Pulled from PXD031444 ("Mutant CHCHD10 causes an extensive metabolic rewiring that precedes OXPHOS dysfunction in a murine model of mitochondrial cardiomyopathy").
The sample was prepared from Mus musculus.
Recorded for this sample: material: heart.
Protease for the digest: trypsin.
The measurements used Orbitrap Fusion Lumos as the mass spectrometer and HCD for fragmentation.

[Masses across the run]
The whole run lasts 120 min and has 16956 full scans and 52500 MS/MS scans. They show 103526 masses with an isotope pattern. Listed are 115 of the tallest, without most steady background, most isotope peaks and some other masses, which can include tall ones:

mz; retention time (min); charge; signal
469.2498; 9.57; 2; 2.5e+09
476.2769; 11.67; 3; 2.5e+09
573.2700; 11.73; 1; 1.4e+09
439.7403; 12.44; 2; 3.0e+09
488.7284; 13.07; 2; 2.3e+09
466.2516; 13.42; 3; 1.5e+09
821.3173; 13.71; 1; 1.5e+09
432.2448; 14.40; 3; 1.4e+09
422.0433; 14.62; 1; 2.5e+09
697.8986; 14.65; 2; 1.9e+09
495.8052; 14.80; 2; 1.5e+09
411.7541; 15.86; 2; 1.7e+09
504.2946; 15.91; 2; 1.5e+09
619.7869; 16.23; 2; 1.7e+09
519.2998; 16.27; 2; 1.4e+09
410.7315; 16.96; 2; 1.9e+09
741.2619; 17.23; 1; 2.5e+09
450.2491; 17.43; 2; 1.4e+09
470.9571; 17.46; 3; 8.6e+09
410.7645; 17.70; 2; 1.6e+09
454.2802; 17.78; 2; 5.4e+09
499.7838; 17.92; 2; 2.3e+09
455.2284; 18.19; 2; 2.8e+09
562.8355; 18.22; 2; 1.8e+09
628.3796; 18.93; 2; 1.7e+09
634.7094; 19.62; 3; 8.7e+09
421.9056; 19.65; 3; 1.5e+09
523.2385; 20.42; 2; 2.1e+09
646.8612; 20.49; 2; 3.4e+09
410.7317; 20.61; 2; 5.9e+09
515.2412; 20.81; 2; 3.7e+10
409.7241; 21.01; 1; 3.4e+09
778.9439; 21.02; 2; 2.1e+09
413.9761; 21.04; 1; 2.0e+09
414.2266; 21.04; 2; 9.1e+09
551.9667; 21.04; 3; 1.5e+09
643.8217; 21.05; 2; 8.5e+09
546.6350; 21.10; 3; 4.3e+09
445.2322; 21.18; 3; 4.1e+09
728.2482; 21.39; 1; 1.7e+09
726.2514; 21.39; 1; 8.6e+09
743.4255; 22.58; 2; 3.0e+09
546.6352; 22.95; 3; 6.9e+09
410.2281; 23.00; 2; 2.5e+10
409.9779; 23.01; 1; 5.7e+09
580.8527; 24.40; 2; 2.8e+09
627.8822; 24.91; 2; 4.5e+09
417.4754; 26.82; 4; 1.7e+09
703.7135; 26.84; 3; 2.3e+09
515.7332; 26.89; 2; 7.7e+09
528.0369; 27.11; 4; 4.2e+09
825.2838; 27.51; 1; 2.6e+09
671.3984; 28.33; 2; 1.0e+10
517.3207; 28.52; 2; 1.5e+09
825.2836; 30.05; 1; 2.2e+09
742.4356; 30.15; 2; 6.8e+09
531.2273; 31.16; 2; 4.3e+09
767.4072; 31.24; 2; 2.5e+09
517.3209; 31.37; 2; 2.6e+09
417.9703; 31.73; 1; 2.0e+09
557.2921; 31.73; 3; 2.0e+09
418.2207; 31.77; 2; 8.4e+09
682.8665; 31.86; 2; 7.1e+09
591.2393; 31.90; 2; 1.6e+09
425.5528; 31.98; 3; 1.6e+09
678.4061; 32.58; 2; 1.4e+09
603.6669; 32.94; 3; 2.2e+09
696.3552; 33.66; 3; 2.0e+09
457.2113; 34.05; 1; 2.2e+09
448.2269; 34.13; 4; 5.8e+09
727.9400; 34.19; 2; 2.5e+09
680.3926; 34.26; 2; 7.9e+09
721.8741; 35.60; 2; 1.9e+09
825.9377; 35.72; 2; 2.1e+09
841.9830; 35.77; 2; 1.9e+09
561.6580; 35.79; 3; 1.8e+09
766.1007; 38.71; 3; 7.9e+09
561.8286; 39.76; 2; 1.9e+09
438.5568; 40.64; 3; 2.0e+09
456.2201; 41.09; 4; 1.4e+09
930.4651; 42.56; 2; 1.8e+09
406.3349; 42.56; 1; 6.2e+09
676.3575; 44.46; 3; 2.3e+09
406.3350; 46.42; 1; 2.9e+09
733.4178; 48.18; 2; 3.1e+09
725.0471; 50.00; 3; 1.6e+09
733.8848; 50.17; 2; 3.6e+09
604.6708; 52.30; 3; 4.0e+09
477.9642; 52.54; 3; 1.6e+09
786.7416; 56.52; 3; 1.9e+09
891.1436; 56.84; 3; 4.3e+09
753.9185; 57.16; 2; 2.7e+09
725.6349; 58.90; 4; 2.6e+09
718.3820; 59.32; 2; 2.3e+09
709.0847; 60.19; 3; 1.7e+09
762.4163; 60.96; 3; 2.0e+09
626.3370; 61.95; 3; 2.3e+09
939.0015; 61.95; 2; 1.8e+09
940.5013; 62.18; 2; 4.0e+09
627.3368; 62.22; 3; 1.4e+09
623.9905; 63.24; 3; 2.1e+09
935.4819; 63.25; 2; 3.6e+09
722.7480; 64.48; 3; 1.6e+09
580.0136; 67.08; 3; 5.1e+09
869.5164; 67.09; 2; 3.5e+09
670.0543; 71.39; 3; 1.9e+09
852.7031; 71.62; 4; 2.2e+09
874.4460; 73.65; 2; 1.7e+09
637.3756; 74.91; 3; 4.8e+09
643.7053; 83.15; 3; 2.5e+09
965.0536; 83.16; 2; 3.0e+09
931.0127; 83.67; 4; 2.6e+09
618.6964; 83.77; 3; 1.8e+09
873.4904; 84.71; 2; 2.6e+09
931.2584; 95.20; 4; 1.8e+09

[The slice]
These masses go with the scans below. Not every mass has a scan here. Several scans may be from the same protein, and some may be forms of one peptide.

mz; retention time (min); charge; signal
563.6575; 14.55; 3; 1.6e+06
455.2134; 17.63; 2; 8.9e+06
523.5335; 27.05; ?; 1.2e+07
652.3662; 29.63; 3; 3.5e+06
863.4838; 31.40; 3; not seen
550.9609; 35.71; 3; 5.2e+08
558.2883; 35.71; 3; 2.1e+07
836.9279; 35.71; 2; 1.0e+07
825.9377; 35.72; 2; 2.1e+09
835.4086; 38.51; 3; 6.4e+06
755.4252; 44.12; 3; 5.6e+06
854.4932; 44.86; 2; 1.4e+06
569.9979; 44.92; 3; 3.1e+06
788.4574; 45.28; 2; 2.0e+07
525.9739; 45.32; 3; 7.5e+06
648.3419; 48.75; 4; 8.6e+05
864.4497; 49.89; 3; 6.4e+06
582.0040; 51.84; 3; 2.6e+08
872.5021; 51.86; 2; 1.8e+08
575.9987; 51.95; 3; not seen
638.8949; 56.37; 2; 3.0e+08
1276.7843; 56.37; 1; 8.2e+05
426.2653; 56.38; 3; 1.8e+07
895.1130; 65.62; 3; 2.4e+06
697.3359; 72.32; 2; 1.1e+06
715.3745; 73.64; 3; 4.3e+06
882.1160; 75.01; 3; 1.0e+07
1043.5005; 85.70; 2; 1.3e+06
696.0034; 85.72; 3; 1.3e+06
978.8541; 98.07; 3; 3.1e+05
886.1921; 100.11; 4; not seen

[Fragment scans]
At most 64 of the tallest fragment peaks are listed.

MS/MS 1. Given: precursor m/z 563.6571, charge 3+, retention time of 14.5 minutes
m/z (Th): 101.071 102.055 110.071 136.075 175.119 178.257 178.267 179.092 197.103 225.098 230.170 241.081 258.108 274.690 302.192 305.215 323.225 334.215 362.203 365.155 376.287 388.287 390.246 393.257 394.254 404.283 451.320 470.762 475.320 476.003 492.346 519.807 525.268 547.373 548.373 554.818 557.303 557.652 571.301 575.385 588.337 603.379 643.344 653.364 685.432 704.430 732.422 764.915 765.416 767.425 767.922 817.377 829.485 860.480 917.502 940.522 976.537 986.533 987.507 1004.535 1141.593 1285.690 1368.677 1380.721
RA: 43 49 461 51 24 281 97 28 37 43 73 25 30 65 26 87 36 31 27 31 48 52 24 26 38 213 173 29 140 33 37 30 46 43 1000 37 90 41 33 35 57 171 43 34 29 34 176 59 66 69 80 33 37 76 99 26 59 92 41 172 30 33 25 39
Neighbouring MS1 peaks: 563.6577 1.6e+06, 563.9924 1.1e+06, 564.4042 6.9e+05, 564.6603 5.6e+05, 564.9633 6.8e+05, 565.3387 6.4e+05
Ranking: {"(+304.21)-VAQEQGSHPK(+304.21)": "almost certain"}
Explained peaks:
451.320	y1
548.373	y2
274.690	y2++
685.432	y3
829.485	y5
1285.690	y9
643.344	y9++
404.283	b1
475.320	b2
603.379	b3
732.422	b4
860.480	b5
917.502	b6
1004.535	b7
1141.593	b8
571.301	b8++
940.522	y6-NH3
470.762	y6-NH3++
987.507	b7-NH3
376.287	a1
575.385	a3
704.430	a4
976.537	a7
557.652	prec-H2O+++
197.103	internal-SH-CO
225.098	internal-SH
258.108	internal-QE
101.071	Imm-Q
102.055	Imm-E
110.071	Imm-H
305.215	intact tag

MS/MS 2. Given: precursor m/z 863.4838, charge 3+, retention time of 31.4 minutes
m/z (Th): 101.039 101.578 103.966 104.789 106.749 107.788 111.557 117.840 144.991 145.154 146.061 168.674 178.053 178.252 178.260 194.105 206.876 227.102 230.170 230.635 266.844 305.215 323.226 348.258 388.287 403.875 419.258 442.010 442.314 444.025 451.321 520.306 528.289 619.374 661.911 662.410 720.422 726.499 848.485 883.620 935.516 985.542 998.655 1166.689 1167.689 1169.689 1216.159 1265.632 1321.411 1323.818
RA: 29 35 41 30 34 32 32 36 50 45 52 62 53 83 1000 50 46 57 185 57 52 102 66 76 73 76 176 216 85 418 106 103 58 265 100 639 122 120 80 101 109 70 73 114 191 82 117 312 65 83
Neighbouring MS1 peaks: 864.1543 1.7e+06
Ranking: {"(+304.21)-NTVTQSASGDPEVDK(+304.21)K(+304.21)": "almost certain"}
Explained peaks:
451.321	y1
883.620	y2
442.314	y2++
998.655	y3
1323.818	y6
662.410	y6++
985.542	y13++
419.258	b1
520.306	b2
619.374	b3
720.422	b4
848.485	b5
935.516	b6
1265.632	b10
305.215	intact tag

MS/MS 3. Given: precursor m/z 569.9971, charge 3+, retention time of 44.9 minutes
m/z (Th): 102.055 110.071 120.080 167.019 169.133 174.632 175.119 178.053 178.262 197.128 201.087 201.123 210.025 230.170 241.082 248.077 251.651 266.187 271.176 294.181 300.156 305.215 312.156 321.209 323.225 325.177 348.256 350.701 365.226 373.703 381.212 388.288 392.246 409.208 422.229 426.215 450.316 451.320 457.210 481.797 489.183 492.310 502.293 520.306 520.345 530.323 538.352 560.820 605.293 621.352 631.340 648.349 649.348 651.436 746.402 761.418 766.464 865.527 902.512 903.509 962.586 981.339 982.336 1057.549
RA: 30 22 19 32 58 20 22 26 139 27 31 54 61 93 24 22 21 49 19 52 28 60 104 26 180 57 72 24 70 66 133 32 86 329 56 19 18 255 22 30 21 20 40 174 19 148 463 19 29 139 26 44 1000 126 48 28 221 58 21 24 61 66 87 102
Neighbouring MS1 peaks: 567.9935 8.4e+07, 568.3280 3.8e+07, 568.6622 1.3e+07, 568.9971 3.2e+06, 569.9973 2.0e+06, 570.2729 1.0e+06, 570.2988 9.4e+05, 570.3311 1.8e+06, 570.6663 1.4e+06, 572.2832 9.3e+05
Ranking: {"(+304.21)-SQEPPVDLSK(+304.21)": "almost certain"}
Explained peaks:
451.320	y1
538.352	y2
651.436	y3
766.464	y4
865.527	y5
962.586	y6
481.797	y6++
530.323	y7++
392.246	b1
520.306	b2
649.348	b3
746.402	b4
1057.549	b7
520.345	y2-H2O
502.293	b2-H2O
631.340	b3-H2O
492.310	a2
621.352	a3
169.133	internal-PV-CO
197.128	internal-PV
201.123	internal-LS
294.181	internal-PPV
312.156	internal-PVD
409.208	internal-PPVD
102.055	Imm-E
305.215	intact tag

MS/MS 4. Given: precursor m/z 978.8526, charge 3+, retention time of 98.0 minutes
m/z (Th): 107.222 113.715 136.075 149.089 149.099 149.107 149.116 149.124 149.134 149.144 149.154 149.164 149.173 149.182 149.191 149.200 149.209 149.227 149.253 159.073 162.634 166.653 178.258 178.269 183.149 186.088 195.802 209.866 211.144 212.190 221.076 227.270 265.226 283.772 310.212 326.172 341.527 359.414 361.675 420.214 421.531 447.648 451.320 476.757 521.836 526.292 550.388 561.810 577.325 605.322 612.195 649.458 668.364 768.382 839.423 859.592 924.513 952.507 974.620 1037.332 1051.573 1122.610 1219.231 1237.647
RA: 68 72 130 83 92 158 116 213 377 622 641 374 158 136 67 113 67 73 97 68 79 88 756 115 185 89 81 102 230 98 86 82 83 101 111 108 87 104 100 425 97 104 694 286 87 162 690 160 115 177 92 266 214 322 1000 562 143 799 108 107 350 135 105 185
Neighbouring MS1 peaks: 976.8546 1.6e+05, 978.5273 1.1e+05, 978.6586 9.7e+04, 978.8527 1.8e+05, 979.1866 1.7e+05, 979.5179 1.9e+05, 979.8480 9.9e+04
Ranking: {"(+304.21)-EGNYAIVANVESMDYDPLVVK(+304.21)": "almost certain"}
Explained peaks:
451.320	y1
550.388	y2
649.458	y3
859.592	y5
974.620	y6
605.322	b3
768.382	b4
839.423	b5
952.507	b6
1051.573	b7
1122.610	b8
577.325	a3
924.513	a6
310.212	internal-PLV
326.172	internal-DPL
136.075	Imm-Y

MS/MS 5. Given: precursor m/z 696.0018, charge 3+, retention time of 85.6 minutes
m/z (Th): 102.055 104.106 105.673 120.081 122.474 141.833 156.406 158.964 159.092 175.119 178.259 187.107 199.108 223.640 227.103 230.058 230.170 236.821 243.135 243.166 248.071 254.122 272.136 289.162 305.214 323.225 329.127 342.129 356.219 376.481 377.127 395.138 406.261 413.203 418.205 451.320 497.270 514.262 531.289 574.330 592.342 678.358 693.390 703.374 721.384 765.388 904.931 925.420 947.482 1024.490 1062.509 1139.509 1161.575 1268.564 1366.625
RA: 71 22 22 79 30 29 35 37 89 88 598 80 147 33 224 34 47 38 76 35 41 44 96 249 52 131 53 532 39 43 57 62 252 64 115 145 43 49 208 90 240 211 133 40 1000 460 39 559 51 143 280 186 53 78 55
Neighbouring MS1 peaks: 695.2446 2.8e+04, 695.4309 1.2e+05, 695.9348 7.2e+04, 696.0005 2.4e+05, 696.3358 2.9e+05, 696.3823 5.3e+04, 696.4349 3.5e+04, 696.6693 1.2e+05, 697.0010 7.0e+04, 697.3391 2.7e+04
Ranking: {"(+304.21)-TWEPEDVC(+57.02)SFLENR": "almost certain"}
Explained peaks:
175.119	y1
289.162	y2
418.205	y3
531.289	y4
678.358	y5
765.388	y6
925.420	y7
1024.490	y8
1139.509	y9
1268.564	y10
406.261	b1
592.342	b2
721.384	b3
947.482	b5
1062.509	b6
1161.575	b7
272.136	y2-NH3
514.262	y4-NH3
574.330	b2-H2O
703.374	b3-H2O
693.390	a3
199.108	internal-EP-CO
227.103	internal-EP
230.058	internal-C(+57.02)S-H2O
243.135	internal-LE
248.071	internal-C(+57.02)S
342.129	internal-PED
377.127	internal-C(+57.02)SF-H2O
395.138	internal-C(+57.02)SF
102.055	Imm-E
120.081	Imm-F
159.092	Imm-W
305.214	intact tag

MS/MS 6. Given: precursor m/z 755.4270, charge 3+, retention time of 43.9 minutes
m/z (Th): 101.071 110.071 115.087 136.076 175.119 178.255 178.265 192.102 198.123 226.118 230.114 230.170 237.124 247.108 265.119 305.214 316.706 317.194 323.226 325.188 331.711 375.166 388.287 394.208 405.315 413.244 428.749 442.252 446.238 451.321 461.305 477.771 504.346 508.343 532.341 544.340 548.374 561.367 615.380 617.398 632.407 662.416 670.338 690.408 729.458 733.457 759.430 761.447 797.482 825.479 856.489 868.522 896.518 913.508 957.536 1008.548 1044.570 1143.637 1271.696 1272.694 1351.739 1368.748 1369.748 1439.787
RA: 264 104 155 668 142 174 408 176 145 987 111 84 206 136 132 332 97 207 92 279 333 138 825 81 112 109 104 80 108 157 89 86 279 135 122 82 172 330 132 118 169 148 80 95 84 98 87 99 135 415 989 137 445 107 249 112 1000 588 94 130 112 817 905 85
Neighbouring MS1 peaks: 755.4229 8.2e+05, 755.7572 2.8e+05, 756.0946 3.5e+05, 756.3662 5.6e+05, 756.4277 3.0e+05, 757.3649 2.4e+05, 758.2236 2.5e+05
Ranking: {"YTQK(+304.21)APQVSTPTLVEAAR": "almost certain"}
Explained peaks:
175.119	y1
317.194	y3
446.238	y4
759.430	y7
856.489	y8
428.749	y8++
957.536	y9
1044.570	y10
1143.637	y11
1271.696	y12
1368.748	y13
1439.787	y14
265.119	b2
825.479	b4
413.244	b4++
896.518	b5
247.108	b2-H2O
375.166	b3-H2O
237.124	a2
797.482	a4
868.522	a5
198.123	internal-PQ-CO
226.118	internal-PQ
230.114	internal-TQ
325.188	internal-PQV
504.346	internal-K(+304.21)A
561.367	internal-QK(+304.21)
632.407	internal-QK(+304.21)A
662.416	internal-TQK(+304.21)
729.458	internal-QK(+304.21)AP
733.457	internal-TQK(+304.21)A
101.071	Imm-Q
136.076	Imm-Y
305.214	intact tag
1272.694	y12 isotope
1369.748	y13 isotope

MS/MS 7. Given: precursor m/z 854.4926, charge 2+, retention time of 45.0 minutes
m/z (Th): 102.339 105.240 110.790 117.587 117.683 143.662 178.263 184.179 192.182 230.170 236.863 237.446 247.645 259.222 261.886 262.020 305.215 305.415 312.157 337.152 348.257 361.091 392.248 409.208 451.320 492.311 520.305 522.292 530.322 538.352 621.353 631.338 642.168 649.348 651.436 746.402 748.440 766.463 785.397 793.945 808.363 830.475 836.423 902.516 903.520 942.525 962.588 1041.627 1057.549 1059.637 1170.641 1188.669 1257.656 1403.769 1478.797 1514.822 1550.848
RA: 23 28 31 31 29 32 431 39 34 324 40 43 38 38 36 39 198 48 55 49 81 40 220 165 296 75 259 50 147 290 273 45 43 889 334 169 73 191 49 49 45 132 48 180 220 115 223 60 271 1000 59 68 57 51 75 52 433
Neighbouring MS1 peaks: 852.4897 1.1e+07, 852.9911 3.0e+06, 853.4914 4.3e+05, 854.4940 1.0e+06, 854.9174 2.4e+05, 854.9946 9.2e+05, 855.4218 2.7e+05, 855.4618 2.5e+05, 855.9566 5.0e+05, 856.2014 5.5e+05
Same neutral mass as scan 3, in a different charge state and at about the same time. The peaks in common include that scan's b4, b7, y1, y2, y3, y4, y6 and y7++.
Ranking: {"(+304.21)-SQEPPVDLSK(+304.21)": "almost certain"}
Explained peaks:
451.320	y1
538.352	y2
651.436	y3
766.463	y4
962.588	y6
1059.637	y7
530.322	y7++
1188.669	y8
392.248	b1
520.305	b2
649.348	b3
746.402	b4
942.525	b6
1057.549	b7
1170.641	b8
1257.656	b9
1041.627	y7-H2O
631.338	b3-H2O
492.311	a2
621.353	a3
312.157	internal-PVD
409.208	internal-PPVD
522.292	internal-PPVDL
305.215	intact tag

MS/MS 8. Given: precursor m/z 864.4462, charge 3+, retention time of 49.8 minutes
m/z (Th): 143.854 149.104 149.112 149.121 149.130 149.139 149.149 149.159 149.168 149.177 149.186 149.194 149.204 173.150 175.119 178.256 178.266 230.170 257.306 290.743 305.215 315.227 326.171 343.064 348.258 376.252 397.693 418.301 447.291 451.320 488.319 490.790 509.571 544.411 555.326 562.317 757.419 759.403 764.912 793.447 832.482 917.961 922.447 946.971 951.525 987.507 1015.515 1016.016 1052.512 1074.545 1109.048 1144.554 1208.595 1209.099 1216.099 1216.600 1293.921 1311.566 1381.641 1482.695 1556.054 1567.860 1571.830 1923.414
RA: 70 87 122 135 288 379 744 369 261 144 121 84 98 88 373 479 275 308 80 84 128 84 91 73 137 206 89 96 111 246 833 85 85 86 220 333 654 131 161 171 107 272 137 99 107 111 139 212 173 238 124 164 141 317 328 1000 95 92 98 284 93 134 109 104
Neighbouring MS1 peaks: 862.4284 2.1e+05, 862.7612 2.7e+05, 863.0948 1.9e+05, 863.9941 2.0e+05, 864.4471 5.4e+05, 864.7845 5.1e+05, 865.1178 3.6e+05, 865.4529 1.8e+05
Ranking: {"(+304.21)-AADK(+304.21)DTC(+57.02)FSTEGPN(+0.98)LVTR": "almost certain"}
Explained peaks:
175.119	y1
488.319	y4
757.419	y7
987.507	y9
1074.545	y10
1381.641	y12
1482.695	y13
1015.515	y15++
376.252	b1
447.291	b2
562.317	b3
555.326	b5++
759.403	b8++
917.961	b11++
1052.512	b14++
1109.048	b15++
1209.099	b17++
348.258	a1
326.171	internal-PN(+0.98)L
305.215	intact tag
1016.016	y15++ isotope

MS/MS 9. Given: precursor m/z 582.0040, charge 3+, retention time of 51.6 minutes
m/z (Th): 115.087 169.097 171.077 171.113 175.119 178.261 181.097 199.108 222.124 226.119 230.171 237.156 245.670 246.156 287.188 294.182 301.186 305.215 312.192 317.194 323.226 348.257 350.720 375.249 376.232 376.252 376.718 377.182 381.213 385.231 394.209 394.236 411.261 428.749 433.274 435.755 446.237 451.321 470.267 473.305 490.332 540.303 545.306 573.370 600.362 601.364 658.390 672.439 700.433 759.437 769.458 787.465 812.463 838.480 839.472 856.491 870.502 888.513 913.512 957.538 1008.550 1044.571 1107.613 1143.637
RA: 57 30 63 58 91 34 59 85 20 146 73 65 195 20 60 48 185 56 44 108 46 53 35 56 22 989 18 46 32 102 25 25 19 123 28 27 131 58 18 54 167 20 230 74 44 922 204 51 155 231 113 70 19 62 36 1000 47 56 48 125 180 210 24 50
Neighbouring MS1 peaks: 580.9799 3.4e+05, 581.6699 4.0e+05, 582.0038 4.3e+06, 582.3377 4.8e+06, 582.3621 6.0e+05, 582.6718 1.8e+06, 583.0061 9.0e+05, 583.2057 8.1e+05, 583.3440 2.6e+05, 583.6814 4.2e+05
Compared with scan 6, the neutral mass is about 520.27 Da lighter. The peaks in common include scan 6's y3, y4, y7, y8, y8++, y9, y10 and y11. Moved by the same mass: that scan's b5 to 376.252 (b1 here).
Ranking: {"(+304.21)-APQVSTPTLVEAAR": "almost certain"}
Explained peaks:
175.119	y1
246.156	y2
317.194	y3
446.237	y4
545.306	y5
658.390	y6
759.437	y7
856.491	y8
428.749	y8++
957.538	y9
1044.571	y10
1143.637	y11
376.252	b1
473.305	b2
601.364	b3
700.433	b4
787.465	b5
888.513	b6
838.480	y8-H2O
470.267	y9-H2O++
769.458	b5-H2O
870.502	b6-H2O
348.257	a1
573.370	a3
672.439	a4
171.113	internal-TP-CO
181.097	internal-TP-H2O
199.108	internal-TP
226.119	internal-PQ
294.182	internal-PTL-H2O
312.192	internal-PTL
411.261	internal-PTLV
540.303	internal-PTLVE
305.215	intact tag

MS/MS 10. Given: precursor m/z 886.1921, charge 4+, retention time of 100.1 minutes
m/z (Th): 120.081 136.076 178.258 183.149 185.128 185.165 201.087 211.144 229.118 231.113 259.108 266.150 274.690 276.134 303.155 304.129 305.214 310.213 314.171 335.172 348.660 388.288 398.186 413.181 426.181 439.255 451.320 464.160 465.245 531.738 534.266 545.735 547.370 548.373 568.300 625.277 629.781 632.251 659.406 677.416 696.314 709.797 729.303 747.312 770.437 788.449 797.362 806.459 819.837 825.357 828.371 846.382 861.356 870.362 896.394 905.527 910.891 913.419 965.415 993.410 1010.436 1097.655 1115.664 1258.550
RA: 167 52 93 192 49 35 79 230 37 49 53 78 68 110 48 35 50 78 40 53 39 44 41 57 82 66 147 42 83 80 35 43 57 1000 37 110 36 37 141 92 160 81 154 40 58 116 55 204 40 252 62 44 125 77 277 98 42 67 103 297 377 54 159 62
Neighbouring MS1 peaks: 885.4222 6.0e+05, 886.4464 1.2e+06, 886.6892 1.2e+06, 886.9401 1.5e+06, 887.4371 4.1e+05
Ranking: {"(+304.21)-C(+57.02)C(+57.02)AEAN(-17.03)PPAC(+57.02)YGTVLAEFQPLVEEPK(+304.21)": "about even"}
Explained peaks:
451.320	y1
548.373	y2
274.690	y2++
677.416	y3
806.459	y4
905.527	y5
1115.664	y7
465.245	b1
625.277	b2
696.314	b3
825.357	b4
896.394	b5
993.410	b6
1258.550	b9
659.406	y3-H2O
788.449	y4-H2O
1097.655	y7-H2O
797.362	a4
965.415	a6
183.149	internal-PL-CO
185.128	internal-LA
201.087	internal-AE
211.144	internal-PL
229.118	internal-VE
266.150	internal-PPA
276.134	internal-FQ
310.213	internal-PLV
314.171	internal-LAE
426.181	internal-PPAC(+57.02)
439.255	internal-PLVE
568.300	internal-PLVEE
120.081	Imm-F
136.076	Imm-Y
305.214	intact tag

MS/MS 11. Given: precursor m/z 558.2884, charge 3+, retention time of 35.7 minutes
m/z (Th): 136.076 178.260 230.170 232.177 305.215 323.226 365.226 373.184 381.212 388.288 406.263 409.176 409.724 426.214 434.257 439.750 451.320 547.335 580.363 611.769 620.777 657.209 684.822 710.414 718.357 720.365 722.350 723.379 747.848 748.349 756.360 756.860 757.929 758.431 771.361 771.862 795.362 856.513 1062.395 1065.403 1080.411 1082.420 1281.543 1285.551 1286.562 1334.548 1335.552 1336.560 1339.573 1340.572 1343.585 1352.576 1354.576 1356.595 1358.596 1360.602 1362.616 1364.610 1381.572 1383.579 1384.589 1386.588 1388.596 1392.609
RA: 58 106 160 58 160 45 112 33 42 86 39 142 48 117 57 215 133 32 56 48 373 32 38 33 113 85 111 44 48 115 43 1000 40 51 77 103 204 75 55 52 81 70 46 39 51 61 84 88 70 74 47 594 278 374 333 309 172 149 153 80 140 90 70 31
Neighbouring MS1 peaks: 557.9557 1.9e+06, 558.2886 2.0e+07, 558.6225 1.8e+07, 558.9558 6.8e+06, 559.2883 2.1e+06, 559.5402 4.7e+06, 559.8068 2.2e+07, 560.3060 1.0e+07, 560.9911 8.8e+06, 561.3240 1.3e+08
Ranking: {"(+304.21)-TNC(+57.02)DLYEK(+304.21) and a sodium ion in place of a proton (+21.982 Da), position not fixed by the fragments": "about even"}
Explained peaks:
451.320	y1
580.363	y2
856.513	y4
406.263	b1
136.076	Imm-Y
305.215	intact tag

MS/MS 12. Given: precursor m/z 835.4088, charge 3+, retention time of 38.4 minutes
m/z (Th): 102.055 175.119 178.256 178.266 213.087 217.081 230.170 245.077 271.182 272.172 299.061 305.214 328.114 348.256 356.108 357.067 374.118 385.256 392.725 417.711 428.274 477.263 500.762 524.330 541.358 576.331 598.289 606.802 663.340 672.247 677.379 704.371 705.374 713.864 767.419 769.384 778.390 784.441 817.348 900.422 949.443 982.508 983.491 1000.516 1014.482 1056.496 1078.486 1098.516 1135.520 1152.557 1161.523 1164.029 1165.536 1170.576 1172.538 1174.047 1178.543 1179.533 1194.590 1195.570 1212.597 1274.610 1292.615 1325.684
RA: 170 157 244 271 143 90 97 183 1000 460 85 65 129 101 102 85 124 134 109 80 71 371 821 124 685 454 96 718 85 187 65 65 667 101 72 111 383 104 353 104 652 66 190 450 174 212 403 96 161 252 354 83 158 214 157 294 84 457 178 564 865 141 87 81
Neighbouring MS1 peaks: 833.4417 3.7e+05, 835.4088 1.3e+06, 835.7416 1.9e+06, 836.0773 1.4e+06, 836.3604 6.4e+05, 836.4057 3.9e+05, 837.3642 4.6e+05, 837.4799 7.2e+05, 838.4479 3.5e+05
Ranking: {"(+304.21)-GDVEEDETIPDSEQDIRPR": "almost certain"}
Explained peaks:
175.119	y1
272.172	y2
428.274	y3
541.358	y4
271.182	y4++
784.441	y6
392.725	y6++
1000.516	y8
500.762	y8++
1212.597	y10
606.802	y10++
1325.684	y11
663.340	y11++
713.864	y12++
778.390	y13++
900.422	y15++
1014.482	y17++
477.263	b2
576.331	b3
705.374	b4
949.443	b6
1078.486	b7
1179.533	b8
1292.615	b9
524.330	y4-NH3
767.419	y6-NH3
982.508	y8-H2O
983.491	y8-NH3
1098.516	y9-NH3
1194.590	y10-H2O
1195.570	y10-NH3
598.289	y10-NH3++
769.384	y13-H2O++
1161.523	b8-H2O
1274.610	b9-H2O
677.379	a4
213.087	internal-PD
217.081	internal-SE
245.077	internal-ED
356.108	internal-EED-H2O
374.118	internal-EED
672.247	internal-PDSEQD
102.055	Imm-E
305.214	intact tag

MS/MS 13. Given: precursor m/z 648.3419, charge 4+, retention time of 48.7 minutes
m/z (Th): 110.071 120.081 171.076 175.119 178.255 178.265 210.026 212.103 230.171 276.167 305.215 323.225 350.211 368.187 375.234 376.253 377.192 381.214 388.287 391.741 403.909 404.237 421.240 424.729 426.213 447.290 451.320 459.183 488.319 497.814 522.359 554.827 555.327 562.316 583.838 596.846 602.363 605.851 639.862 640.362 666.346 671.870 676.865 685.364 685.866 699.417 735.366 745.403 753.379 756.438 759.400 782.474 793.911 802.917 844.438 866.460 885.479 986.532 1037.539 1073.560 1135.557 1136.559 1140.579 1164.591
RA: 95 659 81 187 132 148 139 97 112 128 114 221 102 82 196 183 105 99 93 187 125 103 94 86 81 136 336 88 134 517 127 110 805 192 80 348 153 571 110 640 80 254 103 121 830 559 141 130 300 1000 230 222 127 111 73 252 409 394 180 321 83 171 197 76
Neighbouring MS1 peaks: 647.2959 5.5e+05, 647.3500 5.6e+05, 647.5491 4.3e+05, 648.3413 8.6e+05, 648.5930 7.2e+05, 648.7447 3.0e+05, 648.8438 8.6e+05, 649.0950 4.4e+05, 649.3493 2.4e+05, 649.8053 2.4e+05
Compared with scan 8, this peptide measures about 0.98 Da lighter. Shared peaks include scan 8's b1, b2, b3, b5++, b8++, y1 and y4. Shifted by that mass: scan 8's y7 to 756.438, y9 to 986.532, y10 to 1073.560.
Ranking: {"(+304.21)-AADK(+304.21)DTC(+57.02)FSTEGPNLVTR": "almost certain"}
Explained peaks:
175.119	y1
276.167	y2
375.234	y3
488.319	y4
602.363	y5
699.417	y6
350.211	y6++
756.438	y7
885.479	y8
986.532	y9
1073.560	y10
376.253	b1
447.290	b2
562.316	b3
497.814	b4++
555.327	b5++
605.851	b6++
685.866	b7++
759.400	b8++
802.917	b9++
596.846	b6-H2O++
676.865	b7-H2O++
793.911	b9-H2O++
844.438	b10-H2O++
212.103	internal-PN
120.081	Imm-F
305.215	intact tag

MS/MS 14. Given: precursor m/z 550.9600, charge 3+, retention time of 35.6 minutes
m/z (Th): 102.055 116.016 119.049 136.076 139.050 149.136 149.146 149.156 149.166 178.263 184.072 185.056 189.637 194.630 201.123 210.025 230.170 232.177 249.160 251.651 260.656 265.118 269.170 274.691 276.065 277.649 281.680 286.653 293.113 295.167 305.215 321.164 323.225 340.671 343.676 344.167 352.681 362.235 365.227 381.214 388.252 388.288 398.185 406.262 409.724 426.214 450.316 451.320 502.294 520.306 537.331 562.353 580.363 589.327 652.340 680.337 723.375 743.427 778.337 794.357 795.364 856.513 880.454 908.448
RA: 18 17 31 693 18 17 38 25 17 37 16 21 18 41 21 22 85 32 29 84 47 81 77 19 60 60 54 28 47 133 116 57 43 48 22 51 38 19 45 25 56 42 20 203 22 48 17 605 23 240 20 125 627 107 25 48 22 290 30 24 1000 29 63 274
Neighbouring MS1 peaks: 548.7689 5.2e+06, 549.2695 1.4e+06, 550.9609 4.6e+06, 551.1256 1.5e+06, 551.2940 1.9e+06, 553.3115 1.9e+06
Ranking: {"(+304.21)-TNC(+57.02)DLYEK(+304.21)": "almost certain"}
Explained peaks:
451.320	y1
580.363	y2
743.427	y3
856.513	y4
406.262	b1
520.306	b2
680.337	b3
795.364	b4
908.448	b5
562.353	y2-H2O
281.680	y2-H2O++
502.294	b2-H2O
778.337	b4-NH3
652.340	a3
880.454	a5
265.118	internal-YE-CO
276.065	internal-C(+57.02)D
293.113	internal-YE
102.055	Imm-E
136.076	Imm-Y
305.215	intact tag

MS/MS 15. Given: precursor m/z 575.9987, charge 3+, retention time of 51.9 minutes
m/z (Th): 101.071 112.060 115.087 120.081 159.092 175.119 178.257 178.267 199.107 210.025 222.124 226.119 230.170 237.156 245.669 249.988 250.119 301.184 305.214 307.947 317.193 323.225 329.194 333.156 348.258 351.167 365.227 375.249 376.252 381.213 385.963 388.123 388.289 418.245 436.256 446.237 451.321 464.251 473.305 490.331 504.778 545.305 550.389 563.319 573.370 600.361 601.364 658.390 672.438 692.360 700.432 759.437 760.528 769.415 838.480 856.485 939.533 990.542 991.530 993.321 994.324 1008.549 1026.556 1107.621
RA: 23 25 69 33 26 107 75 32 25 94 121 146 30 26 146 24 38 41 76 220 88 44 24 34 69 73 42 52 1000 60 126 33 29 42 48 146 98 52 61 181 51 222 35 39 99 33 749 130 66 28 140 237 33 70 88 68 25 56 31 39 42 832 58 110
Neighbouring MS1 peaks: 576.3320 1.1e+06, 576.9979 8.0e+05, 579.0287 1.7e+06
Relative to scan 9, this peptide measures about 18.02 Da lighter. Recurring here: scan 9's b4, y1, y3, y4, y5, y6, y7 and y8. Shifted by that mass: scan 9's y9 to 939.533, y10 to 1026.556.
Ranking: {"(+304.21)-APQVST(-18.01)PTLVEAAR": "more likely than not", "(+304.21)-APQVS(-18.01)TPTLVEAAR": "less likely"}
The fragments leave the site open.
Explained peaks (first sequence):
175.119	y1
317.193	y3
446.237	y4
545.305	y5
658.390	y6
759.437	y7
856.485	y8
939.533	y9
1026.556	y10
563.319	y11++
376.252	b1
473.305	b2
601.364	b3
700.432	b4
838.480	y8-H2O
1008.549	y10-H2O
504.778	y10-H2O++
1107.621	y11-H2O
348.258	a1
573.370	a3
672.438	a4
199.107	internal-PT
226.119	internal-PQ
101.071	Imm-Q
305.214	intact tag

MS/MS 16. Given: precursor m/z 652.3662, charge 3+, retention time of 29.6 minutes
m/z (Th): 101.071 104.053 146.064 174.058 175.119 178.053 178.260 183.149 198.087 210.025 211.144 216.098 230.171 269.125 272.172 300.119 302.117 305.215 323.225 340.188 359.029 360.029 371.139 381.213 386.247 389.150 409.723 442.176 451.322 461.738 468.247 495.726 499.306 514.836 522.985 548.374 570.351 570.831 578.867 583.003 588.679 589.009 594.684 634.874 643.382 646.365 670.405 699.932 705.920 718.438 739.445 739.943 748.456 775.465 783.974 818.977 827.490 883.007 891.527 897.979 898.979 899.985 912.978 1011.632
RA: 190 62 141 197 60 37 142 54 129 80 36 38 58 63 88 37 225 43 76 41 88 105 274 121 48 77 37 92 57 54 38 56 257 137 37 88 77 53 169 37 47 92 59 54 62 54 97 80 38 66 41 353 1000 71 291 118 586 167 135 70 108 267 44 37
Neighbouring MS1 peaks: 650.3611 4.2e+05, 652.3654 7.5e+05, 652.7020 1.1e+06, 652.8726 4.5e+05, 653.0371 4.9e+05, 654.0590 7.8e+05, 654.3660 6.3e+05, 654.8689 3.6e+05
Ranking: {"(+42.01)-MQSAPLEQPAK(+304.21)RPR": "almost certain"}
Explained peaks:
175.119	y1
272.172	y2
514.836	y6++
578.867	y7++
643.382	y8++
699.932	y9++
748.456	y10++
783.974	y11++
522.985	y11+++
827.490	y12++
891.527	y13++
594.684	y13+++
174.058	b1
302.117	b2
389.150	b3
1011.632	y6-NH3
570.351	y7-NH3++
634.874	y8-NH3++
739.445	y10-H2O++
739.943	y10-NH3++
775.465	y11-NH3++
818.977	y12-NH3++
883.007	y13-NH3++
371.139	b3-H2O
442.176	b4-H2O
146.064	a1
646.365	prec-H2O+++
183.149	internal-PL-CO
198.087	internal-QS-H2O
211.144	internal-PL
216.098	internal-QS
340.188	internal-PLE
468.247	internal-PLEQ
101.071	Imm-Q
104.053	Imm-M
305.215	intact tag

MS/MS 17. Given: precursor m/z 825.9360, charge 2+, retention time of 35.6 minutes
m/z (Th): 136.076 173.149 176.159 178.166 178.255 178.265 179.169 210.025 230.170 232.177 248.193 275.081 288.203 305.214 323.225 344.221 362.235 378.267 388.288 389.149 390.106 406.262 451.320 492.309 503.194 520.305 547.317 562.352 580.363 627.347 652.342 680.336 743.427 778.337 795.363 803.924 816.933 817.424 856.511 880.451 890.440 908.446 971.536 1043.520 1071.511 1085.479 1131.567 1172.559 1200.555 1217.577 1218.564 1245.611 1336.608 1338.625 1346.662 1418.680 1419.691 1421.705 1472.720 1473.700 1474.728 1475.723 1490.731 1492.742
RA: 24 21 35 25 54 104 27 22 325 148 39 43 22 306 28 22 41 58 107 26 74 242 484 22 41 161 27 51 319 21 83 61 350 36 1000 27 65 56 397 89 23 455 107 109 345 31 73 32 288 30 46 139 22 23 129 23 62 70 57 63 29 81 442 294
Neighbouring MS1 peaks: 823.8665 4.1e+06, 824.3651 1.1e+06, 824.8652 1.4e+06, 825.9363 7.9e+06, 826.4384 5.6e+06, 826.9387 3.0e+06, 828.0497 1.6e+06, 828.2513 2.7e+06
The same neutral mass as scan 14, at another charge and at about the same time. Recurring here: scan 14's b2, b3, b4, b5, y1, y2, y3 and y4.
Ranking: {"(+304.21)-TNC(+57.02)DLYEK(+304.21)": "almost certain"}
Explained peaks:
451.320	y1
580.363	y2
743.427	y3
856.511	y4
971.536	y5
1131.567	y6
1245.611	y7
406.262	b1
520.305	b2
680.336	b3
795.363	b4
908.446	b5
1071.511	b6
1200.555	b7
562.352	y2-H2O
778.337	b4-NH3
890.440	b5-H2O
378.267	a1
492.309	a2
652.342	a3
880.451	a5
1043.520	a6
1172.559	a7
816.933	prec-H2O++
817.424	prec-NH3++
275.081	internal-NC(+57.02)
389.149	internal-C(+57.02)DL
390.106	internal-NC(+57.02)D
503.194	internal-NC(+57.02)DL
136.076	Imm-Y
305.214	intact tag

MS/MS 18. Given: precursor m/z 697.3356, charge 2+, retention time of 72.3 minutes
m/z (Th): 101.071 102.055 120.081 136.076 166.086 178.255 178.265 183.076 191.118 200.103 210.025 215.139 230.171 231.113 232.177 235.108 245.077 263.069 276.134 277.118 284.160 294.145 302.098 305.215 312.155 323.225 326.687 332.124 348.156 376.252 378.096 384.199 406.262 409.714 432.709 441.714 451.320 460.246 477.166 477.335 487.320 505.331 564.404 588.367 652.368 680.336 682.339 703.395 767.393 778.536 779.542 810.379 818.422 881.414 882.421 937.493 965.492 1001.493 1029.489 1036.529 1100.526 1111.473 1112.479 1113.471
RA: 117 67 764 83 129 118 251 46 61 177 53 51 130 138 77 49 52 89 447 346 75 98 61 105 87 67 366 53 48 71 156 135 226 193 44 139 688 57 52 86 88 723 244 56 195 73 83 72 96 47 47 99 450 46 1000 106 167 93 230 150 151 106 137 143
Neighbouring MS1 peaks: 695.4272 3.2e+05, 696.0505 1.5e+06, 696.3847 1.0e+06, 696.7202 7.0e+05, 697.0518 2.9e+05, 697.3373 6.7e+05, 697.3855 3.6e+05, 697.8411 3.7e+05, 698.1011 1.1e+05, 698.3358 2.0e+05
Ranking: {"(+304.21)-TVM(+15.99)DDFAQF": "almost certain"}
Explained peaks:
166.086	y1
294.145	y2
406.262	b1
505.331	b2
652.368	b3
767.393	b4
882.421	b5
1029.489	b6
1100.526	b7
276.134	y2-H2O
277.118	y2-NH3
348.156	y3-NH3
487.320	b2-H2O
588.367	b3-CH4SO
703.395	b4-CH4SO
818.422	b5-CH4SO
965.492	b6-CH4SO
1036.529	b7-CH4SO
477.335	a2
1001.493	a6
378.096	internal-M(+15.99)DD
477.166	internal-VM(+15.99)DD
101.071	Imm-Q
120.081	Imm-F
305.215	intact tag

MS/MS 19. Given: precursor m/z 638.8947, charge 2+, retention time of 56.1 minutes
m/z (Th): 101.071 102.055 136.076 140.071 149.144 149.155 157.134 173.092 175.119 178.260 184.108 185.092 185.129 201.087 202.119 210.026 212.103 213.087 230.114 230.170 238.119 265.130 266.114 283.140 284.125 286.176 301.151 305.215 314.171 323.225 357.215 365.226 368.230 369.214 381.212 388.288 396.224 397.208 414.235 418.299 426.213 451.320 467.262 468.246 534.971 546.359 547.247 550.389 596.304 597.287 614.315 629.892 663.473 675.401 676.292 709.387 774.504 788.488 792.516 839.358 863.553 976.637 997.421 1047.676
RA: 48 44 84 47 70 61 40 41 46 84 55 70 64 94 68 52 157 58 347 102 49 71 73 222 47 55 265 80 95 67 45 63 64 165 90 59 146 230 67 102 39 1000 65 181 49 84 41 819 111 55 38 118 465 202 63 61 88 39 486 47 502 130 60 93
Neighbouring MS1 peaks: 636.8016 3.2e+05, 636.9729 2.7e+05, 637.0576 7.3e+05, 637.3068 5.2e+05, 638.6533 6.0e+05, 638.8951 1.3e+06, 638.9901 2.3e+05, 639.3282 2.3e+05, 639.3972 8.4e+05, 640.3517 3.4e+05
Ranking: {"QTALAELVK(+304.21)": "almost certain"}
Explained peaks:
451.320	y1
550.389	y2
663.473	y3
792.516	y4
863.553	y5
976.637	y6
1047.676	y7
230.114	b2
301.151	b3
414.235	b4
614.315	b6
774.504	y4-H2O
212.103	b2-H2O
213.087	b2-NH3
283.140	b3-H2O
284.125	b3-NH3
396.224	b4-H2O
397.208	b4-NH3
467.262	b5-H2O
468.246	b5-NH3
596.304	b6-H2O
597.287	b6-NH3
709.387	b7-H2O
101.071	a1
202.119	a2
629.892	prec-H2O++
157.134	internal-AL-CO
173.092	internal-TA
185.129	internal-AL
201.087	internal-AE
286.176	internal-TAL
314.171	internal-LAE
357.215	internal-TALA
102.055	Imm-E
305.215	intact tag

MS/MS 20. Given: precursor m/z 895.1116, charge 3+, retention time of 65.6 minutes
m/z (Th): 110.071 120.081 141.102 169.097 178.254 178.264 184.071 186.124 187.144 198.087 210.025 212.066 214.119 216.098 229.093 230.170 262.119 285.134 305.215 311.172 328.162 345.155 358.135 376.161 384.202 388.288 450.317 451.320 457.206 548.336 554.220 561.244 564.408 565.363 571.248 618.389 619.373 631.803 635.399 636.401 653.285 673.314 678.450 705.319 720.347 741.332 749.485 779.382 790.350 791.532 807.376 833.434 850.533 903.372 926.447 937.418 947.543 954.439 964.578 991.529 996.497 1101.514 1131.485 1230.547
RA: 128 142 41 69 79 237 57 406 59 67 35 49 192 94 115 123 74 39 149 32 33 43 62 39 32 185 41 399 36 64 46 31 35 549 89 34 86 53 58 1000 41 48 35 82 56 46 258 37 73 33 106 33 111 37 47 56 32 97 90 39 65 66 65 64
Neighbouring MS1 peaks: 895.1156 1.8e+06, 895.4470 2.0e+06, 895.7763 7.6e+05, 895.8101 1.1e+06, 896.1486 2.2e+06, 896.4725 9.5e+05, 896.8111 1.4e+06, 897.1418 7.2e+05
Ranking: {"NVNNEVHFFENNNFNTIANK(+304.21)": "almost certain"}
Explained peaks:
451.320	y1
565.363	y2
636.401	y3
749.485	y4
850.533	y5
964.578	y6
214.119	b2
328.162	b3
571.248	b5
807.376	b7
954.439	b8
1101.514	b9
1230.547	b10
548.336	y2-NH3
618.389	y3-H2O
619.373	y3-NH3
947.543	y6-NH3
554.220	b5-NH3
653.285	b6-NH3
790.350	b7-NH3
937.418	b8-NH3
186.124	a2
779.382	a7
926.447	a8
198.087	internal-NT-H2O
216.098	internal-NT
229.093	internal-NN
262.119	internal-NF
285.134	internal-HF
358.135	internal-NNE
376.161	internal-NNF
384.202	internal-VHF
457.206	internal-VNNE
561.244	internal-HFFE
110.071	Imm-H
120.081	Imm-F
305.215	intact tag

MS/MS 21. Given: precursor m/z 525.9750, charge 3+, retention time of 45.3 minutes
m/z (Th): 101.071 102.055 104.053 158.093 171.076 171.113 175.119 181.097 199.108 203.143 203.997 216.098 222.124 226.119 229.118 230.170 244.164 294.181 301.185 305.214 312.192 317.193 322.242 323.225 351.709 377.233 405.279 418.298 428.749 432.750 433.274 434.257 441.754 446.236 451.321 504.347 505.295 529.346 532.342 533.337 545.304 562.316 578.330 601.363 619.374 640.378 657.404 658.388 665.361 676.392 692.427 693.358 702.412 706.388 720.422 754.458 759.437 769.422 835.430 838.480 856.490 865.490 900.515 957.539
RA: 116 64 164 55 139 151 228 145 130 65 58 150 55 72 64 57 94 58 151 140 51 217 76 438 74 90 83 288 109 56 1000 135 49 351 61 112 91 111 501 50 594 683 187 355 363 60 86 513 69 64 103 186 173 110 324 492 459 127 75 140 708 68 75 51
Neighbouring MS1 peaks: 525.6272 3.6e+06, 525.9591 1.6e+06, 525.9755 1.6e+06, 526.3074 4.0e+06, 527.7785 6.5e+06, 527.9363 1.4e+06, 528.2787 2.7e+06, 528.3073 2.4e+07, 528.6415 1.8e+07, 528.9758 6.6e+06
Against scan 9, the neutral mass is about 168.09 Da lighter. The peaks in common include scan 9's y3, y4, y5, y6, y7, y8, y8++ and y9. Moved by the same mass: scan 9's b3 to 433.274 (b1 here), b4 to 532.342 (b2 here), b5 to 619.374 (b3 here), b6 to 720.422 (b4 here).
Ranking: {"(+304.21)-QVSTPTLVEAAR": "almost certain"}
Explained peaks:
175.119	y1
317.193	y3
446.236	y4
545.304	y5
658.388	y6
759.437	y7
856.490	y8
428.749	y8++
957.539	y9
433.274	b1
532.342	b2
619.374	b3
720.422	b4
158.093	y1-NH3
640.378	y6-H2O
838.480	y8-H2O
601.363	b3-H2O
702.412	b4-H2O
900.515	b6-H2O
405.279	a1
504.347	a2
692.427	a4
171.113	internal-TP-CO
181.097	internal-TP-H2O
199.108	internal-TP
229.118	internal-VE
294.181	internal-PTL-H2O
312.192	internal-PTL
101.071	Imm-Q
102.055	Imm-E
305.214	intact tag

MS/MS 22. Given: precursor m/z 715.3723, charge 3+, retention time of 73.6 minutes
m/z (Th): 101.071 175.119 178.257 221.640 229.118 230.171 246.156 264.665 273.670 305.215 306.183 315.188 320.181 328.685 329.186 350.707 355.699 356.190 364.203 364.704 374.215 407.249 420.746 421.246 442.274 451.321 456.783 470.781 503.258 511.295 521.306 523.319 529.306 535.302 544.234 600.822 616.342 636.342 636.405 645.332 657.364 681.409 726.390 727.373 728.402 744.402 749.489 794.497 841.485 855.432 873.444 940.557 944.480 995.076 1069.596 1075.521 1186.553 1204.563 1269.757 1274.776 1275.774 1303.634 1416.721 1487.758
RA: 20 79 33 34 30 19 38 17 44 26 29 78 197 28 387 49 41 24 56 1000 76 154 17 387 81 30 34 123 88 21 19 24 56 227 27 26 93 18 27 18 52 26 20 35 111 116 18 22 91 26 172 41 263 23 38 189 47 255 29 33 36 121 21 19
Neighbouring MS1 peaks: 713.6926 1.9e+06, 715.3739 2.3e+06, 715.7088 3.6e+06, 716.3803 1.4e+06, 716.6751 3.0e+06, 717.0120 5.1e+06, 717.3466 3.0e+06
Ranking: {"(+304.21)-HSQALVEMAEQLEQAR": "almost certain"}
Explained peaks:
175.119	y1
246.156	y2
374.215	y3
503.258	y4
616.342	y5
744.402	y6
873.444	y7
944.480	y8
1075.521	y9
1204.563	y10
1303.634	y11
1416.721	y12
1487.758	y13
442.274	b1
221.640	b1++
529.306	b2
657.364	b3
329.186	b3++
728.402	b4
364.704	b4++
841.485	b5
421.246	b5++
940.557	b6
470.781	b6++
1069.596	b7
535.302	b7++
600.822	b8++
636.342	b9++
726.390	y6-H2O
727.373	y6-NH3
855.432	y7-H2O
1186.553	y10-H2O
511.295	b2-H2O
320.181	b3-H2O++
355.699	b4-H2O++
356.190	b4-NH3++
229.118	internal-VE
101.071	Imm-Q
305.215	intact tag

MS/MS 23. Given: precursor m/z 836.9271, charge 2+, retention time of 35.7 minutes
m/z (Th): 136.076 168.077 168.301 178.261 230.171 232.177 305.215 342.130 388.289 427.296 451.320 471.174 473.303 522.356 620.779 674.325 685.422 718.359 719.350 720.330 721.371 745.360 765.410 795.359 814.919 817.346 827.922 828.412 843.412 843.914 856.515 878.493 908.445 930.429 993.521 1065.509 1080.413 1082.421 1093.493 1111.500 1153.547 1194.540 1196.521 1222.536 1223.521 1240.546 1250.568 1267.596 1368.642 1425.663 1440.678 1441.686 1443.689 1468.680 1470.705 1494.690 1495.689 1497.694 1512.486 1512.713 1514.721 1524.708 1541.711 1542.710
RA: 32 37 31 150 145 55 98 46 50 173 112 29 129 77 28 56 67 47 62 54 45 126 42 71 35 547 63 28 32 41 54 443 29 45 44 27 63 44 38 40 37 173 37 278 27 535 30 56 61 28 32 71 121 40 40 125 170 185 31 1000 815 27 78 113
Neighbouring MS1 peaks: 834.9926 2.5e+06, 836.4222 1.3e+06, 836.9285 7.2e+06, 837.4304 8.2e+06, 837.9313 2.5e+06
Compared with scan 14, the neutral mass is about 21.98 Da heavier. Shared peaks include scan 14's b4, b5 and y1. Shifted by that mass: scan 14's y3 to 765.410, y4 to 878.493.
Ranking: {"(+304.21)-TNC(+57.02)DLYEK(+304.21) plus a sodium ion in place of a proton (+21.982 Da), site not determined": "highly likely"}
Explained peaks:
451.320	y1
765.410	y3
878.493	y4
993.521	y5
1153.547	y6
1267.596	y7
795.359	b4
908.445	b5
1222.536	b7
1250.568	y7-NH3
1194.540	a7
827.922	prec-H2O++
828.412	prec-NH3++
136.076	Imm-Y
305.215	intact tag

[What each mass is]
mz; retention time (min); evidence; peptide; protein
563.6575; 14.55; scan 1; (+304.21)-VAQEQGSHPK(+304.21); Myh14
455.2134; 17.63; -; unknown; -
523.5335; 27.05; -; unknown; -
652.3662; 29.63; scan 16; (+42.01)-MQSAPLEQPAK(+304.21)RPR; Samhd1
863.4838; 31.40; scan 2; (+304.21)-NTVTQSASGDPEVDK(+304.21)K(+304.21); Eif2a
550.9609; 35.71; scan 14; (+304.21)-TNC(+57.02)DLYEK(+304.21); Alb
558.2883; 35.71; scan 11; (+304.21)-TNC(+57.02)DLYEK(+304.21) and a sodium ion in place of a proton (+21.982 Da), position not fixed by the fragments (only a guess); Alb, if the peptide is right
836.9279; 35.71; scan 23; (+304.21)-TNC(+57.02)DLYEK(+304.21) and a sodium ion in place of a proton (+21.982 Da), position not fixed by the fragments; Alb
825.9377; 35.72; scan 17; (+304.21)-TNC(+57.02)DLYEK(+304.21); Alb
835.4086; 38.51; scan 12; (+304.21)-GDVEEDETIPDSEQDIRPR; Tnpo1
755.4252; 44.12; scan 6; YTQK(+304.21)APQVSTPTLVEAAR; Alb
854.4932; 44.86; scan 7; (+304.21)-SQEPPVDLSK(+304.21); Myl6b
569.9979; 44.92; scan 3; (+304.21)-SQEPPVDLSK(+304.21); Myl6b
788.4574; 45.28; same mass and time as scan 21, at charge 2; (+304.21)-QVSTPTLVEAAR; Alb
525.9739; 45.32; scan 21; (+304.21)-QVSTPTLVEAAR; Alb
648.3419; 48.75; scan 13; (+304.21)-AADK(+304.21)DTC(+57.02)FSTEGPNLVTR; Alb
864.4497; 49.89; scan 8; (+304.21)-AADK(+304.21)DTC(+57.02)FSTEGPN(+0.98)LVTR; Alb
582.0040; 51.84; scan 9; (+304.21)-APQVSTPTLVEAAR; Alb
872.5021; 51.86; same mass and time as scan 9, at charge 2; (+304.21)-APQVSTPTLVEAAR; Alb
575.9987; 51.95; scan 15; (+304.21)-APQVST(-18.01)PTLVEAAR (site uncertain); Alb
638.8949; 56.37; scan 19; QTALAELVK(+304.21); Alb
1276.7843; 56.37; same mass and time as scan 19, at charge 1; QTALAELVK(+304.21); Alb
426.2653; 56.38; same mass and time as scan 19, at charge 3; QTALAELVK(+304.21); Alb
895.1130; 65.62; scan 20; NVNNEVHFFENNNFNTIANK(+304.21); Eif2a
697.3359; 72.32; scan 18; (+304.21)-TVM(+15.99)DDFAQF; Alb
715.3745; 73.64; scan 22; (+304.21)-HSQALVEMAEQLEQAR; Myh14
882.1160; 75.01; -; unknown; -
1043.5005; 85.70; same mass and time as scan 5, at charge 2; (+304.21)-TWEPEDVC(+57.02)SFLENR; Samhd1
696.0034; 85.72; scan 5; (+304.21)-TWEPEDVC(+57.02)SFLENR; Samhd1
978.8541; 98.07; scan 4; (+304.21)-EGNYAIVANVESMDYDPLVVK(+304.21); Exoc4
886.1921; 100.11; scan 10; (+304.21)-C(+57.02)C(+57.02)AEAN(-17.03)PPAC(+57.02)YGTVLAEFQPLVEEPK(+304.21) (uncertain); Alb, if the peptide is right

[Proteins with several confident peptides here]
- Scans 1 and 22: 2 peptides of Myosin-14 (Myh14, Q6URW6). These scans cover residues 576-585 and 1222-1237 of its 2000 residues.
- Scans 2 and 20: 2 peptides of Eukaryotic translation initiation factor 2A (Eif2a, Q8BJW6). These scans cover residues 145-164 and 517-532 of its 581 residues.
- Scans 5 and 16: 2 peptides of Deoxynucleoside triphosphate triphosphohydrolase SAMHD1 (Samhd1, Q60710). These scans cover residues 32-45 and 76-89 of its 658 residues.
- Scans 6, 8, 9, 13, 14, 15, 17, 18, 19, 21 and 23: 7 peptides of Albumin (Alb, P07724). These scans cover residues 414-421, 435-452, 550-558, 570-578 and 585-602 of its 608 residues. Scans 10 and 11 may belong here too.